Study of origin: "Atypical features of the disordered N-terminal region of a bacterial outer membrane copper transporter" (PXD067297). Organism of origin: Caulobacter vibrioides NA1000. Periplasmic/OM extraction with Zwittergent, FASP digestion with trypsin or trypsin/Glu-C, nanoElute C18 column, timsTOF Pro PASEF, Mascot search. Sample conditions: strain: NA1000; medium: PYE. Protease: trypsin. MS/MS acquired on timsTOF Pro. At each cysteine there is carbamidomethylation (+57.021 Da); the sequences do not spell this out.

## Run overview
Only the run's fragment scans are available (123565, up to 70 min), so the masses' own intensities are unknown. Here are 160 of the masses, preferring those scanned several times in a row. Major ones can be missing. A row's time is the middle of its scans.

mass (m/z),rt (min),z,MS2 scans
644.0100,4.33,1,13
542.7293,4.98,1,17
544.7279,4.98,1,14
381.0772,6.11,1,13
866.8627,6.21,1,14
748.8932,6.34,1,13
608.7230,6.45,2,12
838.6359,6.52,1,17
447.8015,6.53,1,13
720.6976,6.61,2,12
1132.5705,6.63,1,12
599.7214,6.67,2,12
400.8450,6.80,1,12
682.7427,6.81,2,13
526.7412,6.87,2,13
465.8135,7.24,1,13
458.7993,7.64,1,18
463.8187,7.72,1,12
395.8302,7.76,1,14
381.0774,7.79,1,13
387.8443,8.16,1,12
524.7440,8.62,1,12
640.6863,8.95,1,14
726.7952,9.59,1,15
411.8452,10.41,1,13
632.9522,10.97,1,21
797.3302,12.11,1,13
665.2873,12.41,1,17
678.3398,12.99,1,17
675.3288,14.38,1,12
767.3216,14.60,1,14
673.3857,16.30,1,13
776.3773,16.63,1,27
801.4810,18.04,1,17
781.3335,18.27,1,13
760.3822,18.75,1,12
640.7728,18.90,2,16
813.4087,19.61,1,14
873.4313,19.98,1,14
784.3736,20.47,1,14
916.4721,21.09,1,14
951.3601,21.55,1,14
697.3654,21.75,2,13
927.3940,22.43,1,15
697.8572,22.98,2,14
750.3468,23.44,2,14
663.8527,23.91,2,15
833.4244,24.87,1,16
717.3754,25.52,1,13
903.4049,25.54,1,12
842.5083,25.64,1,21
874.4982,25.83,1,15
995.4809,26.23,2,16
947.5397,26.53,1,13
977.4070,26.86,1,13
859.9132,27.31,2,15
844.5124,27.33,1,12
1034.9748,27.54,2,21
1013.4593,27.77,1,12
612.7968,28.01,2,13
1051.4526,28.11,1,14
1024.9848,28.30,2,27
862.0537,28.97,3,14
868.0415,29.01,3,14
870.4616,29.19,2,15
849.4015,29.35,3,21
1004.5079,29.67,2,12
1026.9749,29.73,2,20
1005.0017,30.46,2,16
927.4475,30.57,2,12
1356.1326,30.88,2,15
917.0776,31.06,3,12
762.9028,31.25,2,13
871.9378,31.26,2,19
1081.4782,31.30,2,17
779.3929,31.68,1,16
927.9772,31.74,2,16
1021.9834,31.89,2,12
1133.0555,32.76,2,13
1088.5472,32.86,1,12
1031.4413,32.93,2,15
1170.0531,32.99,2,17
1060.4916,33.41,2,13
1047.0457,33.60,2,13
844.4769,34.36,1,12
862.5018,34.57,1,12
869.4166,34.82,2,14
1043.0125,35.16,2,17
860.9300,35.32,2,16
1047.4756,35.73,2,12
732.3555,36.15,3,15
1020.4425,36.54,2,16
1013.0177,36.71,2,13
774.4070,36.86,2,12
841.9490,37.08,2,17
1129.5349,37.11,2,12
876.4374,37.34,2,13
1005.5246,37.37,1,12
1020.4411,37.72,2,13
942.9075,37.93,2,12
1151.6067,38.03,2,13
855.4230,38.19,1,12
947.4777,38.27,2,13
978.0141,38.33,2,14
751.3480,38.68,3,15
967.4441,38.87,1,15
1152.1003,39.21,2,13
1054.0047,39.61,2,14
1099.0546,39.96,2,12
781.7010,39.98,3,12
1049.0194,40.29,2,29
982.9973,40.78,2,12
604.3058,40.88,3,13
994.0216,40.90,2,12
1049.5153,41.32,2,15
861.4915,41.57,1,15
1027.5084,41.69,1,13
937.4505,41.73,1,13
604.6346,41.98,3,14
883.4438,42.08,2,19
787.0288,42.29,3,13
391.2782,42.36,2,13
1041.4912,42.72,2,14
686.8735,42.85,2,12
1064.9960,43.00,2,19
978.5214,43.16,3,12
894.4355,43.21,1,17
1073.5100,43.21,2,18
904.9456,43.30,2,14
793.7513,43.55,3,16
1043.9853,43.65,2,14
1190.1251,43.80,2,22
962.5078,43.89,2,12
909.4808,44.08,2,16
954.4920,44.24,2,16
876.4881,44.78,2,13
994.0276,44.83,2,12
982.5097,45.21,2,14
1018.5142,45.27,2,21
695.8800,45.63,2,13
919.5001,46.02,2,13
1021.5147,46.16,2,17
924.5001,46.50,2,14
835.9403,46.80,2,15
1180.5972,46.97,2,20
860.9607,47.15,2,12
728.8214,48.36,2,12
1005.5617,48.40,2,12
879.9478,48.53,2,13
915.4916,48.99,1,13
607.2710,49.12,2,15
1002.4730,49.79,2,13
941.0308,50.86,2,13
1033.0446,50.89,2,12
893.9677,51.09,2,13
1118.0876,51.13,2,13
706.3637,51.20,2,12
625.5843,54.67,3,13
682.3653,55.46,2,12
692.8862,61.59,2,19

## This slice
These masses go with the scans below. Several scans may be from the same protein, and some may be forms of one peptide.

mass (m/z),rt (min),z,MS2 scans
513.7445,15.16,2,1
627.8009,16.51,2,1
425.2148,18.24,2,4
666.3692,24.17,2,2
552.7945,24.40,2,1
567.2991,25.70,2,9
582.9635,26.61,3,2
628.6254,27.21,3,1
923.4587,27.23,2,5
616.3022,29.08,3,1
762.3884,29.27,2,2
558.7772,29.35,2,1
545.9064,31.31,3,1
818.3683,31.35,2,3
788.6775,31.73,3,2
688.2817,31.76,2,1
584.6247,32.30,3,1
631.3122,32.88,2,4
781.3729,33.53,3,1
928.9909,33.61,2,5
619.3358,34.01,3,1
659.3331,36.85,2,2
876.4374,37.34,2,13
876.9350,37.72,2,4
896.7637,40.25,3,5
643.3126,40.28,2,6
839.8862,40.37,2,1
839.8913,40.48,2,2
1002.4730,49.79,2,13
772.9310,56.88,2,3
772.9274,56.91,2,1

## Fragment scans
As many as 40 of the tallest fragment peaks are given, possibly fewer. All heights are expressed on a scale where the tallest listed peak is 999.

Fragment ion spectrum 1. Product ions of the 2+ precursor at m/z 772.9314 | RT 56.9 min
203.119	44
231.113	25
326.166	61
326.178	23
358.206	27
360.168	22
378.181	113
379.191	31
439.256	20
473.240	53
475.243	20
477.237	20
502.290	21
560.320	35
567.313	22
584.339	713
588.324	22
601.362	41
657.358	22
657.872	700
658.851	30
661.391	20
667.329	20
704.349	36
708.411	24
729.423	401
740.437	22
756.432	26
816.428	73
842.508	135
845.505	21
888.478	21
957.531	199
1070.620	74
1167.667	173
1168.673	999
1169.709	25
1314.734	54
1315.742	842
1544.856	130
Marked peaks: 502.290 y4; 601.362 y5; 729.423 y7; 842.508 y8; 957.531 y9; 1070.620 y10; 1167.667 y11; 584.339 y11++; 1314.734 y12; 657.872 y12++; 231.113 b2; 378.181 b3; 475.243 b4; 588.324 b5; 816.428 b7; 360.168 b3-H2O; 203.119 a2; 560.320 a5; 439.256 internal PLDI; 473.240 internal FPLD; 567.313 internal PLDIAG
Candidates:
  MVFPLDIAGVEVVR [secure, 99%]
From: TonB-dependent receptor (CCNA_01859, A0A0H3C8C8)

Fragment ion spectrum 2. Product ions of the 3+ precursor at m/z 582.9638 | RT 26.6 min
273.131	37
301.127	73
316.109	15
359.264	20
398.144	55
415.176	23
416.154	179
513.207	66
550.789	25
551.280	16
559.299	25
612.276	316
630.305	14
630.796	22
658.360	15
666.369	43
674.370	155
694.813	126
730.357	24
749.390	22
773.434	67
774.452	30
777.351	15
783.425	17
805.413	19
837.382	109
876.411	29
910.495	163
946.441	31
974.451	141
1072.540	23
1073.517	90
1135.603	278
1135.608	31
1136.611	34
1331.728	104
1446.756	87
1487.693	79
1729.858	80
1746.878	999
Marked peaks: 359.264 y3; 674.370 y6; 773.434 y7; 910.495 y8; 1135.608 y10; 1331.728 y12; 666.369 y12++; 1446.756 y13; 805.413 y14++; 301.127 b2; 416.154 b3; 513.207 b4; 612.276 b5; 837.382 b7; 974.451 b8; 1073.517 b9; 694.813 b12++; 1487.693 b13; 559.299 y10-H2O++; 398.144 b3-H2O; 273.131 a2; 1746.878 precursor; 1136.611 y10 iso1
Candidates:
  HYDPVPQHVADEVIK [secure, 99%]
From: Elongation factor G (fusA, B8H414)

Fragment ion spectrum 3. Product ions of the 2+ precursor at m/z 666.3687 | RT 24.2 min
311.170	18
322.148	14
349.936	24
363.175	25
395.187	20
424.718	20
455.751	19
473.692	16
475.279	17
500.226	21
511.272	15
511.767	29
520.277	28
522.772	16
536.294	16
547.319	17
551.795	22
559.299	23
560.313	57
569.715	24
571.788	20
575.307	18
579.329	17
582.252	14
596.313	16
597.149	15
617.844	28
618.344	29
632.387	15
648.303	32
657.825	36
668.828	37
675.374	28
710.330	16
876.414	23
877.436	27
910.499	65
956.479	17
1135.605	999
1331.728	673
Marked peaks: nothing assigned
Candidates: unknown

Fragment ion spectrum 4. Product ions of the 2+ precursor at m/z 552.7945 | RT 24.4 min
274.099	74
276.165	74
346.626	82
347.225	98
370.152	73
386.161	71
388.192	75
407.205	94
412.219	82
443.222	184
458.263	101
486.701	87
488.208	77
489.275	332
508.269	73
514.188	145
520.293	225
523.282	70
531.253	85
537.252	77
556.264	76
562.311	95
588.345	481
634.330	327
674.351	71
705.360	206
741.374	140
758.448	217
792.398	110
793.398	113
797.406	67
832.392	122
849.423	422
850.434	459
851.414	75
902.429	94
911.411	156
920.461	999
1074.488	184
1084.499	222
Marked peaks: 276.165 y2; 407.205 y3; 520.293 y4; 634.330 y5; 705.360 y6; 792.398 y7; 849.423 y8; 920.461 y9; 388.192 y7-NH3++; 832.392 y8-NH3; 508.269 y10-H2O++; 850.434 y8 iso1
Candidates:
  AIAGSANIMTR [secure, 99%]
From: TonB-dependent receptor (CCNA_01859, A0A0H3C8C8)

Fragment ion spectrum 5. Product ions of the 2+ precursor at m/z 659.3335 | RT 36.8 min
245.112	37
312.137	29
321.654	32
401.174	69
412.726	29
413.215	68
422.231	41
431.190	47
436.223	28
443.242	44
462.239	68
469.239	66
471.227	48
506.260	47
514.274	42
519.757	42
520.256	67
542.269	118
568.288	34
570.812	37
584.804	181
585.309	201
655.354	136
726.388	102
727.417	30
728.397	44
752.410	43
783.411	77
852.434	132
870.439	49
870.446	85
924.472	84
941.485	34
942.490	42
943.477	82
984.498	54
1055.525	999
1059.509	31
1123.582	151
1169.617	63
Marked peaks: 984.498 y10; 471.227 b4; 542.269 b5; 655.354 b6; 726.388 b7; 783.411 b8; 870.446 b9; 941.485 b10; 1055.525 b11; 584.804 b12++; 431.190 y4-NH3; 852.434 b9-H2O; 462.239 b10-H2O++; 519.757 b11-NH3++; 443.242 a4; 514.274 a5; 585.309 b12++ iso1
Candidates:
  YGLHAIAGSANIM [secure, 99%]
From: TonB-dependent receptor (CCNA_01859, A0A0H3C8C8)

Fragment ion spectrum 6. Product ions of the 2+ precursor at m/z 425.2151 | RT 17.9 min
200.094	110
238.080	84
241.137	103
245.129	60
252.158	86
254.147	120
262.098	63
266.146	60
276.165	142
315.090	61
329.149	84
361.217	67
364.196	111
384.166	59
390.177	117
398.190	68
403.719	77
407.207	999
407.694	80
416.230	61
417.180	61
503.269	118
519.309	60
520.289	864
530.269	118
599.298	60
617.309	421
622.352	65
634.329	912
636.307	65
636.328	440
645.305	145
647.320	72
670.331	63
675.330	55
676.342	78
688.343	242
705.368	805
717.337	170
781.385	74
Relative to scan 4, this peptide measures about 255.16 Da lighter. Shared peaks include that scan's y2, y3, y4, y5 and y6.
Marked peaks: 276.165 y2; 407.207 y3; 520.289 y4; 634.329 y5; 705.368 y6; 390.177 y3-NH3; 617.309 y5-NH3; 688.343 y6-NH3; 245.129 internal IM
Candidates:
  GSANIMTR [secure, 99%]
From: TonB-dependent receptor (CCNA_01859, A0A0H3C8C8)

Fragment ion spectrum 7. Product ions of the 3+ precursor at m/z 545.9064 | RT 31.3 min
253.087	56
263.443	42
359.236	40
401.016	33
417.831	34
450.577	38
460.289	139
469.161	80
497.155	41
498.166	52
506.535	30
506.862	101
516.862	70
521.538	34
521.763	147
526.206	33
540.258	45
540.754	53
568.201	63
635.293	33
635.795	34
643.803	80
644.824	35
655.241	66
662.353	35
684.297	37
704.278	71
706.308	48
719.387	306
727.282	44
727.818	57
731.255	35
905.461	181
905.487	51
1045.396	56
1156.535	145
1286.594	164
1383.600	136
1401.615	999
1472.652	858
Marked peaks: 359.236 y3; 460.289 y4; 662.353 y6; 719.387 y7; 905.461 y8; 521.763 y9++; 1286.594 y11; 643.803 y11++; 1401.615 y12; 1472.652 y13; 731.255 b6; 1045.396 b9; 635.293 y11-NH3++; 1383.600 y12-H2O; 727.818 y13-H2O++; 635.795 y11-NH3++ iso1
Candidates:
  YADEDHWGAMTALR [secure, 99%]
From: TonB-dependent receptor (CCNA_01859, A0A0H3C8C8)

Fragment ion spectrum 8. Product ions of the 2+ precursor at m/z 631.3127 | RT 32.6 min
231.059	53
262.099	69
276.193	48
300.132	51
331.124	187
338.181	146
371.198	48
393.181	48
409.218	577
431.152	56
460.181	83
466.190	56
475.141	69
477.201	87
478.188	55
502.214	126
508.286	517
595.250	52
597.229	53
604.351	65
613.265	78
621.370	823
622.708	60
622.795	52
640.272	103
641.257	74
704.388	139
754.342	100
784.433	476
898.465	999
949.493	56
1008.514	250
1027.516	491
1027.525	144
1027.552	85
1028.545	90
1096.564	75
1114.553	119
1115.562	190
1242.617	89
Marked peaks: 338.181 y2; 409.218 y3; 508.286 y4; 621.370 y5; 784.433 y6; 898.465 y7; 1027.525 y8; 1114.553 y9; 478.188 b4; 641.257 b5; 754.342 b6; 604.351 y5-NH3; 460.181 b4-H2O; 622.795 precursor-NH3++; 331.124 internal SQ[+0.9840]N
Candidates:
  FSQ[+0.9840]NYLVAYR [secure, 98%]
From: TonB-dependent receptor (CCNA_01859, A0A0H3C8C8)

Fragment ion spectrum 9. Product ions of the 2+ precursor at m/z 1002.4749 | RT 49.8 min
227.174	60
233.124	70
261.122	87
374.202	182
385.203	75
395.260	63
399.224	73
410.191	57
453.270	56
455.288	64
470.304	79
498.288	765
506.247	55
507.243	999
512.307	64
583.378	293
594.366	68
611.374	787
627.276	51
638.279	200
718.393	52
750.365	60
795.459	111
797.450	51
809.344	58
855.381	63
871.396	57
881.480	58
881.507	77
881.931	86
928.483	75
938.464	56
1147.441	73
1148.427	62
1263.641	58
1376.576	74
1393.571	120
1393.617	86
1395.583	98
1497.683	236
Marked peaks: 410.191 y3; 507.243 y4; 638.279 y5; 809.344 y7; 1393.571 y13; 227.174 b2; 455.288 b4; 512.307 b5; 611.374 b6; 795.459 b8; 1497.683 b15; 583.378 a6; 261.122 internal PY; 399.224 internal LIDG
Candidates:
  LLIDGVPSNGNDGNMPYLD [secure, 99%]
From: TonB-dependent receptor (CCNA_01859, A0A0H3C8C8)

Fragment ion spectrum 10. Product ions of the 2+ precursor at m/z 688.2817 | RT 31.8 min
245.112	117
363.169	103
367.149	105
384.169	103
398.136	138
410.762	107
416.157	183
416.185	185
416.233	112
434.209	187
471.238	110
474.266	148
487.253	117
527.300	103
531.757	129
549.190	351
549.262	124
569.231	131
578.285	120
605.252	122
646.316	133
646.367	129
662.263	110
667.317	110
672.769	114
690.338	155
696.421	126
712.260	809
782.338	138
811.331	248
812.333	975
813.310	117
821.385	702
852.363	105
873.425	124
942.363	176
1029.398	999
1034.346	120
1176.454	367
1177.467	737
Marked peaks: 549.190 y4; 712.260 y5; 811.331 y6; 942.363 y7; 1029.398 y8; 1176.454 y9; 434.209 b4; 416.157 y3-H2O; 416.185 b4-H2O; 363.169 internal QFS
Candidates:
  AQFSMVYDHYD [secure, 99%]
From: Elongation factor G (fusA, B8H414)

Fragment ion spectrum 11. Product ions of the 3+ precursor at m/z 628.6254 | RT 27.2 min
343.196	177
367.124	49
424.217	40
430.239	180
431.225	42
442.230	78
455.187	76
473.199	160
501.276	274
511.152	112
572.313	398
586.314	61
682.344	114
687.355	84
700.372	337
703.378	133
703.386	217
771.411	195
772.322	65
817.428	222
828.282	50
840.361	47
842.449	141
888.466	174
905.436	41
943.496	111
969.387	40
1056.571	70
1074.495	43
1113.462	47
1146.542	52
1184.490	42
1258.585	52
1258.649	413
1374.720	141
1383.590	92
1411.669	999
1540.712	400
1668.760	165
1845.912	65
Marked peaks: 430.239 y4; 501.276 y5; 572.313 y6; 700.372 y7; 771.411 y8; 842.449 y9; 943.496 y10; 1056.571 y11; 687.355 y14++; 1540.712 y15; 1668.760 y16; 511.152 b5; 828.282 b8; 1113.462 b11; 1184.490 b12; 1383.590 b14; 1258.649 y13-H2O; 431.225 internal PGYL
Candidates:
  GSAQEPGYLTAAQAASAPR + a potassium ion in place of a proton (+37.956 Da) (site open) [probable, 90%]
From: TonB-dependent receptor (CCNA_01859, A0A0H3C8C8)

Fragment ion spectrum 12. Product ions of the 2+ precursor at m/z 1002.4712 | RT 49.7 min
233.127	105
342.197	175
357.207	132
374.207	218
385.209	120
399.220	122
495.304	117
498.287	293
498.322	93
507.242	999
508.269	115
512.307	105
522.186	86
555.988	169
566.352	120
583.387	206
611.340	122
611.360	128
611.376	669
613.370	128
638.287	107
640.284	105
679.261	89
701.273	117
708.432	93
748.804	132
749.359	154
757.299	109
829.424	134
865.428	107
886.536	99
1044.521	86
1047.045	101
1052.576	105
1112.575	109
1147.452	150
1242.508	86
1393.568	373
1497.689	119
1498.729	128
The same precursor as scan 9 and at about the same time. Recurring here: scan 9's b5, b6, b15, y4, y5 and y13.
Marked peaks: 507.242 y4; 638.287 y5; 1393.568 y13; 512.307 b5; 611.376 b6; 708.432 b7; 1497.689 b15; 374.207 internal PYL; 385.209 internal IDGV; 399.220 internal LIDG
Candidates:
  LLIDGVPSNGNDGNMPYLD [probable, 90%]
From: TonB-dependent receptor (CCNA_01859, A0A0H3C8C8)

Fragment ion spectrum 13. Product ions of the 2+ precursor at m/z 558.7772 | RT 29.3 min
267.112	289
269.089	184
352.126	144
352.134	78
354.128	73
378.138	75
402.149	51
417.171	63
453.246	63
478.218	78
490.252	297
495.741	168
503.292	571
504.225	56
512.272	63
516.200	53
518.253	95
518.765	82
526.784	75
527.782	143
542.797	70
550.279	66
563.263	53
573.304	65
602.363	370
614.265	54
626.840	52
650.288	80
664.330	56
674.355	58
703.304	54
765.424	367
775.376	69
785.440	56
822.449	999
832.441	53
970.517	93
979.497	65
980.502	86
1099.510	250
Marked peaks: 503.292 y4; 602.363 y5; 765.424 y6; 822.449 y7; 352.134 b3; 614.265 b5; 267.112 a2; 526.784 precursor-CH4SO++
Candidates:
  M[+15.9949]FGYVNTLR [secure, 99%]
From: Elongation factor G (fusA, B8H414)

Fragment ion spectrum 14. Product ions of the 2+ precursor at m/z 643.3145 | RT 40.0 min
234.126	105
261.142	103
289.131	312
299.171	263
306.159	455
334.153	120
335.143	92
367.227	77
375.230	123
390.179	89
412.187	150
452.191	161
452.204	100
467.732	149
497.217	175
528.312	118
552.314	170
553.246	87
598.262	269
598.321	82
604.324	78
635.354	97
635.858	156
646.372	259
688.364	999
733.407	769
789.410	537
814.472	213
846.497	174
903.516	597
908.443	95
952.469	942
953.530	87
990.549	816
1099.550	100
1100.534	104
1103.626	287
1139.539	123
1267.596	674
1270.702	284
Marked peaks: 375.230 y3; 688.364 y6; 789.410 y7; 952.469 y8; 1099.550 y9; 334.153 b2; 497.217 b3; 598.262 b4; 467.732 y8-H2O++; 306.159 a2; 412.187 internal FYT
Candidates:
  WFYTPTDSLR [secure, 99%]
From: TonB-dependent receptor (CCNA_01859, A0A0H3C8C8)

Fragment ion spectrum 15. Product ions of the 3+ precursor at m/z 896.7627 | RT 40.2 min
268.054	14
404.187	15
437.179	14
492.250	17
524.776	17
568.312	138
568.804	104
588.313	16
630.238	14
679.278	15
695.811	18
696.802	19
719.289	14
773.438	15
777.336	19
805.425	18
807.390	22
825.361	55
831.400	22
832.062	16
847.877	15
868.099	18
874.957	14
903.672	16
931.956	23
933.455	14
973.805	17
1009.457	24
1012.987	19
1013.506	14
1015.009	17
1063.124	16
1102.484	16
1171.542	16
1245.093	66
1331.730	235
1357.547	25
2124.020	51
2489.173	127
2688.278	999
Relative to scan 2, this peptide measures about 941.40 Da heavier. Recurring here: scan 2's y7 and y12. Moved by the same mass: scan 2's b3 to 1357.547 (b11 here).
Marked peaks: 773.438 y7; 568.312 y10++; 1331.730 y12; 1012.987 y17++; 2124.020 y18; 2489.173 y21; 1245.093 y21++; 1357.547 b11; 679.278 b11++; 777.336 b13++; 719.289 b12-NH3++; 2688.278 precursor
Candidates:
  AQFSMVYDHYDPVPQHVADEVIK [probable, 90%]
From: Elongation factor G (fusA, B8H414)

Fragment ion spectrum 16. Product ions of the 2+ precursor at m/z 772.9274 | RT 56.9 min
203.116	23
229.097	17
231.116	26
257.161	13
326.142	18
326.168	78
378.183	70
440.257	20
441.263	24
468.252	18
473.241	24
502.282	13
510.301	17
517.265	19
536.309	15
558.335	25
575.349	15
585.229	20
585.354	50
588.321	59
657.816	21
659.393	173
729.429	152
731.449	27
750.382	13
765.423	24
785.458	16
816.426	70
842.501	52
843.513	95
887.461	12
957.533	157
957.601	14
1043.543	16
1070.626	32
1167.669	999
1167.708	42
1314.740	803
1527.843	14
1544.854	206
The same precursor as scan 1 and at about the same time. The peaks in common include that scan's b5, b7, y7, y8, y9, y10, y11 and y12.
Marked peaks: 729.429 y7; 842.501 y8; 957.533 y9; 1070.626 y10; 1167.669 y11; 1314.740 y12; 231.116 b2; 378.183 b3; 588.321 b5; 816.426 b7; 887.461 b8; 1043.543 b10; 257.161 y2-NH3; 1544.854 precursor; 326.168 internal PLD; 473.241 internal FPLD
Candidates:
  MVFPLDIAGVEVVR [secure, 99%]
From: TonB-dependent receptor (CCNA_01859, A0A0H3C8C8)

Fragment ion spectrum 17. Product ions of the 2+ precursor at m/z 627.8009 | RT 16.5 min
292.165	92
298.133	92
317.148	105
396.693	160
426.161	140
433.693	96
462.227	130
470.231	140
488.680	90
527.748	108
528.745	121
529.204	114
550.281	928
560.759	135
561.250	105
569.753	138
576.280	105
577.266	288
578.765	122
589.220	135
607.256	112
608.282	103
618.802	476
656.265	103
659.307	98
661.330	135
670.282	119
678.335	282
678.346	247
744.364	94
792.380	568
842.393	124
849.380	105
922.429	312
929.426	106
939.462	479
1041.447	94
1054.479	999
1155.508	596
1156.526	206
Marked peaks: 550.281 y6; 678.346 y7; 792.380 y8; 396.693 y8++; 939.462 y9; 470.231 y9++; 1054.479 y10; 527.748 y10++; 1155.508 y11; 577.266 b5; 922.429 y9-NH3; 569.753 y11-NH3++; 618.802 precursor-H2O++
Candidates:
  VTDFNQGTTSGK [secure, 99%]
From: TonB-dependent receptor (CCNA_01859, A0A0H3C8C8)

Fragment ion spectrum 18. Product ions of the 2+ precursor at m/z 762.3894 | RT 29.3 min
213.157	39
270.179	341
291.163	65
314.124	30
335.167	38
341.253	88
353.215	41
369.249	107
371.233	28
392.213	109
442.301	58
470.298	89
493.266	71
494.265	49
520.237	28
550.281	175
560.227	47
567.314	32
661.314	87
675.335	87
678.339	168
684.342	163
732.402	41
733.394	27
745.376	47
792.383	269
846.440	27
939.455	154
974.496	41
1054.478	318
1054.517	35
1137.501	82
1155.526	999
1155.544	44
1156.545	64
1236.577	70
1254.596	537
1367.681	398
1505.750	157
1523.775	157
Compared with scan 17, the neutral mass is about 269.18 Da heavier. Recurring here: scan 17's y6, y7, y8, y9, y10 and y11. Moved by the same mass: scan 17's b5 to 846.440 (b8 here).
Marked peaks: 291.163 y3; 392.213 y4; 493.266 y5; 550.281 y6; 678.339 y7; 792.383 y8; 939.455 y9; 1054.478 y10; 1155.526 y11; 1254.596 y12; 1367.681 y13; 684.342 y13++; 270.179 b3; 369.249 b4; 470.298 b5; 732.402 b7; 846.440 b8; 974.496 b9; 661.314 y7-NH3; 1137.501 y11-H2O; 1236.577 y12-H2O; 675.335 y13-H2O++; 567.314 b6-H2O; 341.253 a4; 442.301 a5; 1523.775 precursor; 494.265 y5 iso1
Candidates:
  GVLVTDFNQGTTSGK [secure, 99%]
From: TonB-dependent receptor (CCNA_01859, A0A0H3C8C8)

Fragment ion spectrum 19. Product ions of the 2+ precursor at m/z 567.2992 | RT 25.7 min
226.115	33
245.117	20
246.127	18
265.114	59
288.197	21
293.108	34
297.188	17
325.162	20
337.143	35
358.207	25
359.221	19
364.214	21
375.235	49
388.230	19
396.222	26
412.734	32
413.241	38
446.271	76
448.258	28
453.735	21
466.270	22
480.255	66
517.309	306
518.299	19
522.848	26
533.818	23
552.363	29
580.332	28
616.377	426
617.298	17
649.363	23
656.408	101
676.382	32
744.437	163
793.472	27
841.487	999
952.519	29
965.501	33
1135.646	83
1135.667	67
Marked peaks: 375.235 y3; 446.271 y4; 517.309 y5; 616.377 y6; 744.437 y7; 841.487 y8; 617.298 b5; 358.207 y3-NH3; 412.734 y8-NH3++; 952.519 y9-H2O; 265.114 a2; 396.222 internal PQVA
Candidates:
  YEPQVAALSR [secure, 99%]
From: TonB-dependent receptor (CCNA_01859, A0A0H3C8C8)

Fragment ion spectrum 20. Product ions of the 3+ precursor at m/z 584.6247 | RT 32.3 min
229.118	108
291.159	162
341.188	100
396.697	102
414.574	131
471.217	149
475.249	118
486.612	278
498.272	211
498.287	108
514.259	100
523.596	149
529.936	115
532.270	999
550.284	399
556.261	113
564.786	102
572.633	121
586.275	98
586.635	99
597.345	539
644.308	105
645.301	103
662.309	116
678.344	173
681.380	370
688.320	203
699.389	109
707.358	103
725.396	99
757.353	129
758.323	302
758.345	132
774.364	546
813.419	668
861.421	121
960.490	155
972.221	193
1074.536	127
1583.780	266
Against scan 18, this peptide measures about 228.09 Da heavier. The peaks in common include that scan's y6 and y7. Shifted by that mass: scan 18's b3 to 498.272 (b5 here), b4 to 597.345 (b6 here), b7 to 960.490 (b9 here), b8 to 1074.536 (b10 here).
Marked peaks: 550.284 y6; 678.344 y7; 396.697 y8++; 498.272 b5; 597.345 b6; 813.419 b8; 960.490 b9; 1074.536 b10; 475.249 y5-H2O; 532.270 y6-H2O
Candidates:
  MPGVLVTDFNQGTTSGK [probable, 90%]
From: TonB-dependent receptor (CCNA_01859, A0A0H3C8C8)

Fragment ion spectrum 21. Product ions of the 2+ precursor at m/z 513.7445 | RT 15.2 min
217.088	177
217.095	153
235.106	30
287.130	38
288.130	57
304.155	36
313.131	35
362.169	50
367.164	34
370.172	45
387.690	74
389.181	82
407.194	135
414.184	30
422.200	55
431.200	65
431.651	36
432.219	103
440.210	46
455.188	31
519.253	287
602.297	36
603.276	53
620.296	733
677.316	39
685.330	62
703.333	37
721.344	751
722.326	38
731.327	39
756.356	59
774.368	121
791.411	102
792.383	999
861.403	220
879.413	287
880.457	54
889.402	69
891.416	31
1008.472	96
Marked peaks: 432.219 y3; 519.253 y4; 620.296 y5; 721.344 y6; 792.383 y7; 879.413 y8; 440.210 y8++; 235.106 b2; 407.194 b4; 287.130 y2-NH3; 603.276 y5-NH3; 703.333 y6-H2O; 774.368 y7-H2O; 387.690 y7-H2O++; 861.403 y8-H2O; 431.200 y8-H2O++; 217.095 b2-H2O; 288.130 b3-H2O; 389.181 b4-H2O
Candidates:
  FSATTSQQ[+0.9840]R [probable, 85%]
  FSATTSQ[+0.9840]QR [outside chance, 10%]
From: TonB-dependent receptor (CCNA_01859, A0A0H3C8C8)

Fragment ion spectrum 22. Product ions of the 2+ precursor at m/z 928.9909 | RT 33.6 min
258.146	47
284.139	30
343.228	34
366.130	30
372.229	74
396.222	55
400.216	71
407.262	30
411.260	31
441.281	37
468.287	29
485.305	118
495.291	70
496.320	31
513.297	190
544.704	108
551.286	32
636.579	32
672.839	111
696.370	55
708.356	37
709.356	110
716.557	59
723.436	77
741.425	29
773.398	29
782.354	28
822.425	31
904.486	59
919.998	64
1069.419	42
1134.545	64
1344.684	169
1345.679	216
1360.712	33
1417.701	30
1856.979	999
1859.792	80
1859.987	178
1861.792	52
Marked peaks: 372.229 y3; 741.425 y7; 904.486 y8; 1134.545 y10; 1344.684 y12; 672.839 y12++; 708.356 y13++; 513.297 b6; 723.436 b8; 495.291 b6-H2O; 485.305 a6; 919.998 precursor-H2O++; 1856.979 precursor; 258.146 internal TGV; 1345.679 y12 iso1
Candidates:
  LTGVAAPIN[+0.9840]DYGAIQQPK [probable, 85%]
From: TonB-dependent receptor (CCNA_01859, A0A0H3C8C8)

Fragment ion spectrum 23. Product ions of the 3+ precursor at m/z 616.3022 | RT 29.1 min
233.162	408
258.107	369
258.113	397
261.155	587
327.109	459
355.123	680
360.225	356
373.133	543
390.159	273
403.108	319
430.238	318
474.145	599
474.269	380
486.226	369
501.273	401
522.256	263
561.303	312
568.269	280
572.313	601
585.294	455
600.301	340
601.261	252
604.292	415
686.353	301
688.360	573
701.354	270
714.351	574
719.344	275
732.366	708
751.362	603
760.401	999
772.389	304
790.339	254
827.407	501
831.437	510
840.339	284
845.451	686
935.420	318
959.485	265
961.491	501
Against scan 11, this peptide measures about 36.97 Da lighter. The peaks in common include that scan's y4, y5 and y6.
Marked peaks: 430.238 y4; 501.273 y5; 572.313 y6; 701.354 y7; 772.389 y8; 790.339 b8
Candidates:
  GSAQEPGYLTAAQ[+0.9840]AASAPR [probable, 90%]
From: TonB-dependent receptor (CCNA_01859, A0A0H3C8C8)

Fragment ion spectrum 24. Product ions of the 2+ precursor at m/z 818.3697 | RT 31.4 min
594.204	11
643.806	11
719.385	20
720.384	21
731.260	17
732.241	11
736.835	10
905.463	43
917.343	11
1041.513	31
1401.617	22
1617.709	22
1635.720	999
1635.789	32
Same neutral mass as scan 7, at another charge and at about the same time. Shared peaks include that scan's b6, y7, y8, y11++ and y12.
Marked peaks: 719.385 y7; 905.463 y8; 643.806 y11++; 1401.617 y12; 736.835 y13++; 594.204 b5; 731.260 b6; 917.343 b7; 1635.720 precursor
Candidates:
  YADEDHWGAMTALR [probable, 90%]
From: TonB-dependent receptor (CCNA_01859, A0A0H3C8C8)

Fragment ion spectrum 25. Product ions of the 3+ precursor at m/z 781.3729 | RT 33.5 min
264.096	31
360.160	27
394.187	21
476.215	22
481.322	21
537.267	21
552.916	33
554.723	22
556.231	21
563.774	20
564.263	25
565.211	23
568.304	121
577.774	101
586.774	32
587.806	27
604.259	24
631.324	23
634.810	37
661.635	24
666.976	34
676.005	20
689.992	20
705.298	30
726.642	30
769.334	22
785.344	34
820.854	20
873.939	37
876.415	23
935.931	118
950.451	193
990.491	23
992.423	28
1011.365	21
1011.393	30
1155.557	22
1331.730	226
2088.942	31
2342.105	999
Against scan 15, this peptide measures about 346.17 Da lighter. Shared peaks include scan 15's y10++ and y12. Shifted by that mass, divided by the ion's charge: scan 15's b11 to 1011.393 (b8 here), b13++ to 604.259 (b10++ here).
Marked peaks: 568.304 y10++; 1331.730 y12; 873.939 y15++; 1011.393 b8; 554.723 b9++; 604.259 b10++; 785.344 b13++; 992.423 b17++; 2342.105 precursor
Candidates:
  SMVYDHYDPVPQHVADEVIK [probable, 85%]
From: Elongation factor G (fusA, B8H414)

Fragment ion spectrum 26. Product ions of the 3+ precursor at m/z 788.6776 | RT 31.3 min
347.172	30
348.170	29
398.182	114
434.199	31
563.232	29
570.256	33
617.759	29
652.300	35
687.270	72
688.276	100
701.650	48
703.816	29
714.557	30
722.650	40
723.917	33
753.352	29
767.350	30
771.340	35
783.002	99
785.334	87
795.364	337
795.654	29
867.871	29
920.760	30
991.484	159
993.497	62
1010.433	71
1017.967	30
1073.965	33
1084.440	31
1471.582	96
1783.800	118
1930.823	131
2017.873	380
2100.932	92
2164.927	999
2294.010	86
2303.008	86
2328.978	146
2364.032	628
Against scan 10, the neutral mass is about 988.46 Da heavier. Recurring here: scan 10's b4. Moved by the same mass: that scan's y7 to 1930.823 (y16 here), y8 to 2017.873 (y17 here), y9 to 2164.927 (y18 here).
Marked peaks: 570.256 y5; 795.364 y7; 398.182 y7++; 991.484 y9; 703.816 y12++; 1783.800 y15; 1930.823 y16; 2017.873 y17; 2164.927 y18; 347.172 b3; 434.199 b4; 687.270 b11++; 785.334 b13++; 2100.932 y18-CH4SO; 1073.965 y18-H2O++; 563.232 b5-H2O; 767.350 precursor-CH4SO+++; 783.002 precursor-NH3+++; 2364.032 precursor
Candidates:
  AQFSM[+15.9949]VYDHYDPVPQHVADE [probable, 90%]
From: Elongation factor G (fusA, B8H414)

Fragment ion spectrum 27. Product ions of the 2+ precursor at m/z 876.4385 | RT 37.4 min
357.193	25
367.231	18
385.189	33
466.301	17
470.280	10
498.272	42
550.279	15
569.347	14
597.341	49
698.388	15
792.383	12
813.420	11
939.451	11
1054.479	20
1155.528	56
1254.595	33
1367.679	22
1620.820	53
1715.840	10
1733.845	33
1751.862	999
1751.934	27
The same neutral mass as scan 20, in a different charge state, but 5 min later. The peaks in common include scan 20's b5, b6, b8 and y6.
Marked peaks: 550.279 y6; 792.383 y8; 939.451 y9; 1054.479 y10; 1155.528 y11; 1254.595 y12; 1367.679 y13; 1620.820 y16; 385.189 b4; 498.272 b5; 597.341 b6; 698.388 b7; 813.420 b8; 357.193 a4; 470.280 a5; 569.347 a6; 1751.862 precursor; 367.231 internal PGVL; 466.301 internal PGVLV
Candidates:
  MPGVLVTDFNQGTTSGK [secure, 99%]
From: TonB-dependent receptor (CCNA_01859, A0A0H3C8C8)

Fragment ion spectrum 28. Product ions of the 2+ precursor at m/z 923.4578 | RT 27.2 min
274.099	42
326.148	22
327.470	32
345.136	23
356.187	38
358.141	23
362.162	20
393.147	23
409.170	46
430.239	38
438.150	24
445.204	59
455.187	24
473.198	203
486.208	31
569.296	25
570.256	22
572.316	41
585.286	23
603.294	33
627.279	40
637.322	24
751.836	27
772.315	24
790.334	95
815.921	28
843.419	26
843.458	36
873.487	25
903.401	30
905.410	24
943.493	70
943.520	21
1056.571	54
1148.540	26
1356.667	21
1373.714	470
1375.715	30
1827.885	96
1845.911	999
Compared with scan 23, the neutral mass is about 0.98 Da lighter. Shared peaks include scan 23's b8, y4 and y6.
Marked peaks: 430.239 y4; 572.316 y6; 943.493 y10; 1056.571 y11; 1373.714 y14; 815.921 y16++; 473.198 b5; 570.256 b6; 627.279 b7; 790.334 b8; 1356.667 y14-NH3; 326.148 b4-H2O; 455.187 b5-H2O; 772.315 b8-H2O; 445.204 a5; 1845.911 precursor
Candidates:
  GSAQEPGYLTAAQAASAPR [probable, 90%]
From: TonB-dependent receptor (CCNA_01859, A0A0H3C8C8)

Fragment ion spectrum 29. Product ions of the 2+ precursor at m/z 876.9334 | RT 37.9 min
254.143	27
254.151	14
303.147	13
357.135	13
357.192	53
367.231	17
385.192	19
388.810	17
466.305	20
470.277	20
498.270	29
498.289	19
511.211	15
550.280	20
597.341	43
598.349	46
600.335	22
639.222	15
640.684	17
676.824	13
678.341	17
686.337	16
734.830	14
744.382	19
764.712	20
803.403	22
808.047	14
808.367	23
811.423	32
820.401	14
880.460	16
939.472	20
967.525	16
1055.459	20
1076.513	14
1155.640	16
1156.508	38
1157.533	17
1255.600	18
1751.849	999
Against scan 27, the neutral mass is about 0.99 Da heavier. The peaks in common include that scan's b4, b5, b6 and y6. Shifted by that mass: scan 27's y10 to 1055.459, y11 to 1156.508.
Marked peaks: 550.280 y6; 678.341 y7; 1055.459 y10; 1156.508 y11; 385.192 b4; 498.270 b5; 597.341 b6; 357.192 a4; 470.277 a5
Candidates:
  MPGVLVTDFN[+0.9840]QGTTSGK [favoured, 75%]
  MPGVLVTDFNQ[+0.9840]GTTSGK [outside chance, 5%]
From: TonB-dependent receptor (CCNA_01859, A0A0H3C8C8), if the peptide is right

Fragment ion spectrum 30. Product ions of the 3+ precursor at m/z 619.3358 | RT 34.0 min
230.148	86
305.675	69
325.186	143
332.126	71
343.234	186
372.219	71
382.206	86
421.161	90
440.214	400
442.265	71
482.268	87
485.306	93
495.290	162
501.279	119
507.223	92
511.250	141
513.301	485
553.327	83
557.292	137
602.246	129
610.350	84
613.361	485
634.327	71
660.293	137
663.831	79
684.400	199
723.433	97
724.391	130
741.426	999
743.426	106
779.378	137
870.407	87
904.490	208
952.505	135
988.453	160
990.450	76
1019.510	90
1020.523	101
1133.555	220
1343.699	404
Compared with scan 22, this peptide measures about 0.98 Da lighter. Recurring here: that scan's b6, b8, y3, y7 and y8. Moved by the same mass: scan 22's y10 to 1133.555, y12 to 1343.699.
Marked peaks: 372.219 y3; 613.361 y5; 684.400 y6; 741.426 y7; 904.490 y8; 1019.510 y9; 1133.555 y10; 1343.699 y12; 442.265 b5; 513.301 b6; 610.350 b7; 723.433 b8; 952.505 b10; 482.268 y4-H2O; 724.391 y7-NH3; 663.831 y12-NH3++; 495.290 b6-H2O; 485.306 a6; 325.186 internal PIN; 440.214 internal PIND; 660.293 internal PINDYG
Candidates:
  LTGVAAPINDYGAIQQPK [secure, 99%]
From: TonB-dependent receptor (CCNA_01859, A0A0H3C8C8)

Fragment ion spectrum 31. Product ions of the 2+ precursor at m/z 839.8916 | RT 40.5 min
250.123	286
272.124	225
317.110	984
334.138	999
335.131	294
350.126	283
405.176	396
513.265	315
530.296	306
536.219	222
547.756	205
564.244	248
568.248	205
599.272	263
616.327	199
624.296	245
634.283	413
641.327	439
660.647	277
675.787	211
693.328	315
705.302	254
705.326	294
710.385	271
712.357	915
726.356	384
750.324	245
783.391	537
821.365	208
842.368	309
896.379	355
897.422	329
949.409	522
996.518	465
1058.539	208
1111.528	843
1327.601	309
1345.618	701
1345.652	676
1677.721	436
Marked peaks: 334.138 y2; 405.176 y3; 568.248 y4; 896.379 y7; 513.265 b6; 641.327 b7; 712.357 b8; 783.391 b9; 996.518 b11; 1111.528 b12; 1345.652 b14; 949.409 y8-H2O; 624.296 b7-NH3; 1327.601 b14-H2O; 272.124 internal GDV
Candidates:
  LGGDVAQAANVDYAWE [secure, 99%]
From: TonB-dependent receptor (CCNA_01859, A0A0H3C8C8)

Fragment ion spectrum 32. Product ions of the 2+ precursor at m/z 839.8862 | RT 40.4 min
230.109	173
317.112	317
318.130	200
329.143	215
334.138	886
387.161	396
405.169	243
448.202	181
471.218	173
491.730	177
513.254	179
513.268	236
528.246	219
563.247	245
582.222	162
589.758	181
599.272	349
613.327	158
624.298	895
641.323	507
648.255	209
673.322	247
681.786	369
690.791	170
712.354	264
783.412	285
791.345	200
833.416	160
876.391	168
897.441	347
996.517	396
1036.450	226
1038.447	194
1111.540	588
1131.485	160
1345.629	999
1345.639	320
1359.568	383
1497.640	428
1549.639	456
The same precursor as scan 31 and at about the same time. Recurring here: scan 31's b6, b7, b8, b11, b12, b14, y2 and y3.
Marked peaks: 334.138 y2; 405.169 y3; 1038.447 y9; 513.268 b6; 641.323 b7; 712.354 b8; 783.412 b9; 897.441 b10; 996.517 b11; 1111.540 b12; 1345.639 b14; 387.161 y3-H2O; 624.298 b7-NH3; 613.327 a7; 329.143 internal NVD
Candidates:
  LGGDVAQAANVDYAWE [secure, 99%]
From: TonB-dependent receptor (CCNA_01859, A0A0H3C8C8)

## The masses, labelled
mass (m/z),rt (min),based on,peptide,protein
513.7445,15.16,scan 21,FSATTSQQ[+0.9840]R (site uncertain),TonB-dependent receptor (A0A0H3C8C8)
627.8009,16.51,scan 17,VTDFNQGTTSGK,TonB-dependent receptor (A0A0H3C8C8)
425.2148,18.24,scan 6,GSANIMTR,TonB-dependent receptor (A0A0H3C8C8)
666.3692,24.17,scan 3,unknown,-
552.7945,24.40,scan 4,AIAGSANIMTR,TonB-dependent receptor (A0A0H3C8C8)
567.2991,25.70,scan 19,YEPQVAALSR,TonB-dependent receptor (A0A0H3C8C8)
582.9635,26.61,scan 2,HYDPVPQHVADEVIK,fusA
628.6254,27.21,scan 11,"GSAQEPGYLTAAQAASAPR plus a potassium ion in place of a proton (+37.956 Da), site not determined",TonB-dependent receptor (A0A0H3C8C8)
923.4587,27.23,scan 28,GSAQEPGYLTAAQAASAPR,TonB-dependent receptor (A0A0H3C8C8)
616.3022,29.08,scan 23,GSAQEPGYLTAAQ[+0.9840]AASAPR,TonB-dependent receptor (A0A0H3C8C8)
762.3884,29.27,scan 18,GVLVTDFNQGTTSGK,TonB-dependent receptor (A0A0H3C8C8)
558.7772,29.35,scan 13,M[+15.9949]FGYVNTLR,fusA
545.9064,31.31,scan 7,YADEDHWGAMTALR,TonB-dependent receptor (A0A0H3C8C8)
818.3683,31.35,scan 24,YADEDHWGAMTALR,TonB-dependent receptor (A0A0H3C8C8)
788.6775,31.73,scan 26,AQFSM[+15.9949]VYDHYDPVPQHVADE,fusA
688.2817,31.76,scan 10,AQFSMVYDHYD,fusA
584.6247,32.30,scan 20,MPGVLVTDFNQGTTSGK,TonB-dependent receptor (A0A0H3C8C8)
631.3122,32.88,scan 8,FSQ[+0.9840]NYLVAYR,TonB-dependent receptor (A0A0H3C8C8)
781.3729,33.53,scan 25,SMVYDHYDPVPQHVADEVIK,fusA
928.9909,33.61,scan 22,LTGVAAPIN[+0.9840]DYGAIQQPK,TonB-dependent receptor (A0A0H3C8C8)
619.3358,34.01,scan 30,LTGVAAPINDYGAIQQPK,TonB-dependent receptor (A0A0H3C8C8)
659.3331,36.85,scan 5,YGLHAIAGSANIM,TonB-dependent receptor (A0A0H3C8C8)
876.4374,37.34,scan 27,MPGVLVTDFNQGTTSGK,TonB-dependent receptor (A0A0H3C8C8)
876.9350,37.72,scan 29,MPGVLVTDFN[+0.9840]QGTTSGK (uncertain),"TonB-dependent receptor (A0A0H3C8C8), if the peptide is right"
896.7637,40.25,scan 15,AQFSMVYDHYDPVPQHVADEVIK,fusA
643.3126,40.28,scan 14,WFYTPTDSLR,TonB-dependent receptor (A0A0H3C8C8)
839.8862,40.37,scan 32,LGGDVAQAANVDYAWE,TonB-dependent receptor (A0A0H3C8C8)
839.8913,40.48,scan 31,LGGDVAQAANVDYAWE,TonB-dependent receptor (A0A0H3C8C8)
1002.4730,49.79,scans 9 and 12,LLIDGVPSNGNDGNMPYLD,TonB-dependent receptor (A0A0H3C8C8)
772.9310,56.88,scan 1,MVFPLDIAGVEVVR,TonB-dependent receptor (A0A0H3C8C8)
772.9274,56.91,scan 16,MVFPLDIAGVEVVR,TonB-dependent receptor (A0A0H3C8C8)

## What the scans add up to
- Scans 1, 4, 5, 6, 7, 8, 9, 11, 12, 14, 16, 17, 18, 19, 20, 21, 22, 23, 24, 27, 28, 30, 31 and 32: 16 peptides of TonB-dependent receptor (CCNA_01859, A0A0H3C8C8). These scans cover residues 63-78, 83-99, 116-148, 155-169, 200-209, 229-238, 248-266, 315-323, 325-348 and 421-438 of its 677 residues. Scan 29 may belong here too.
- Scans 2, 10, 13, 15, 25 and 26: 6 peptides of Elongation factor G (fusA, B8H414). These scans cover residues 652-660 and 667-689 of its 692 residues.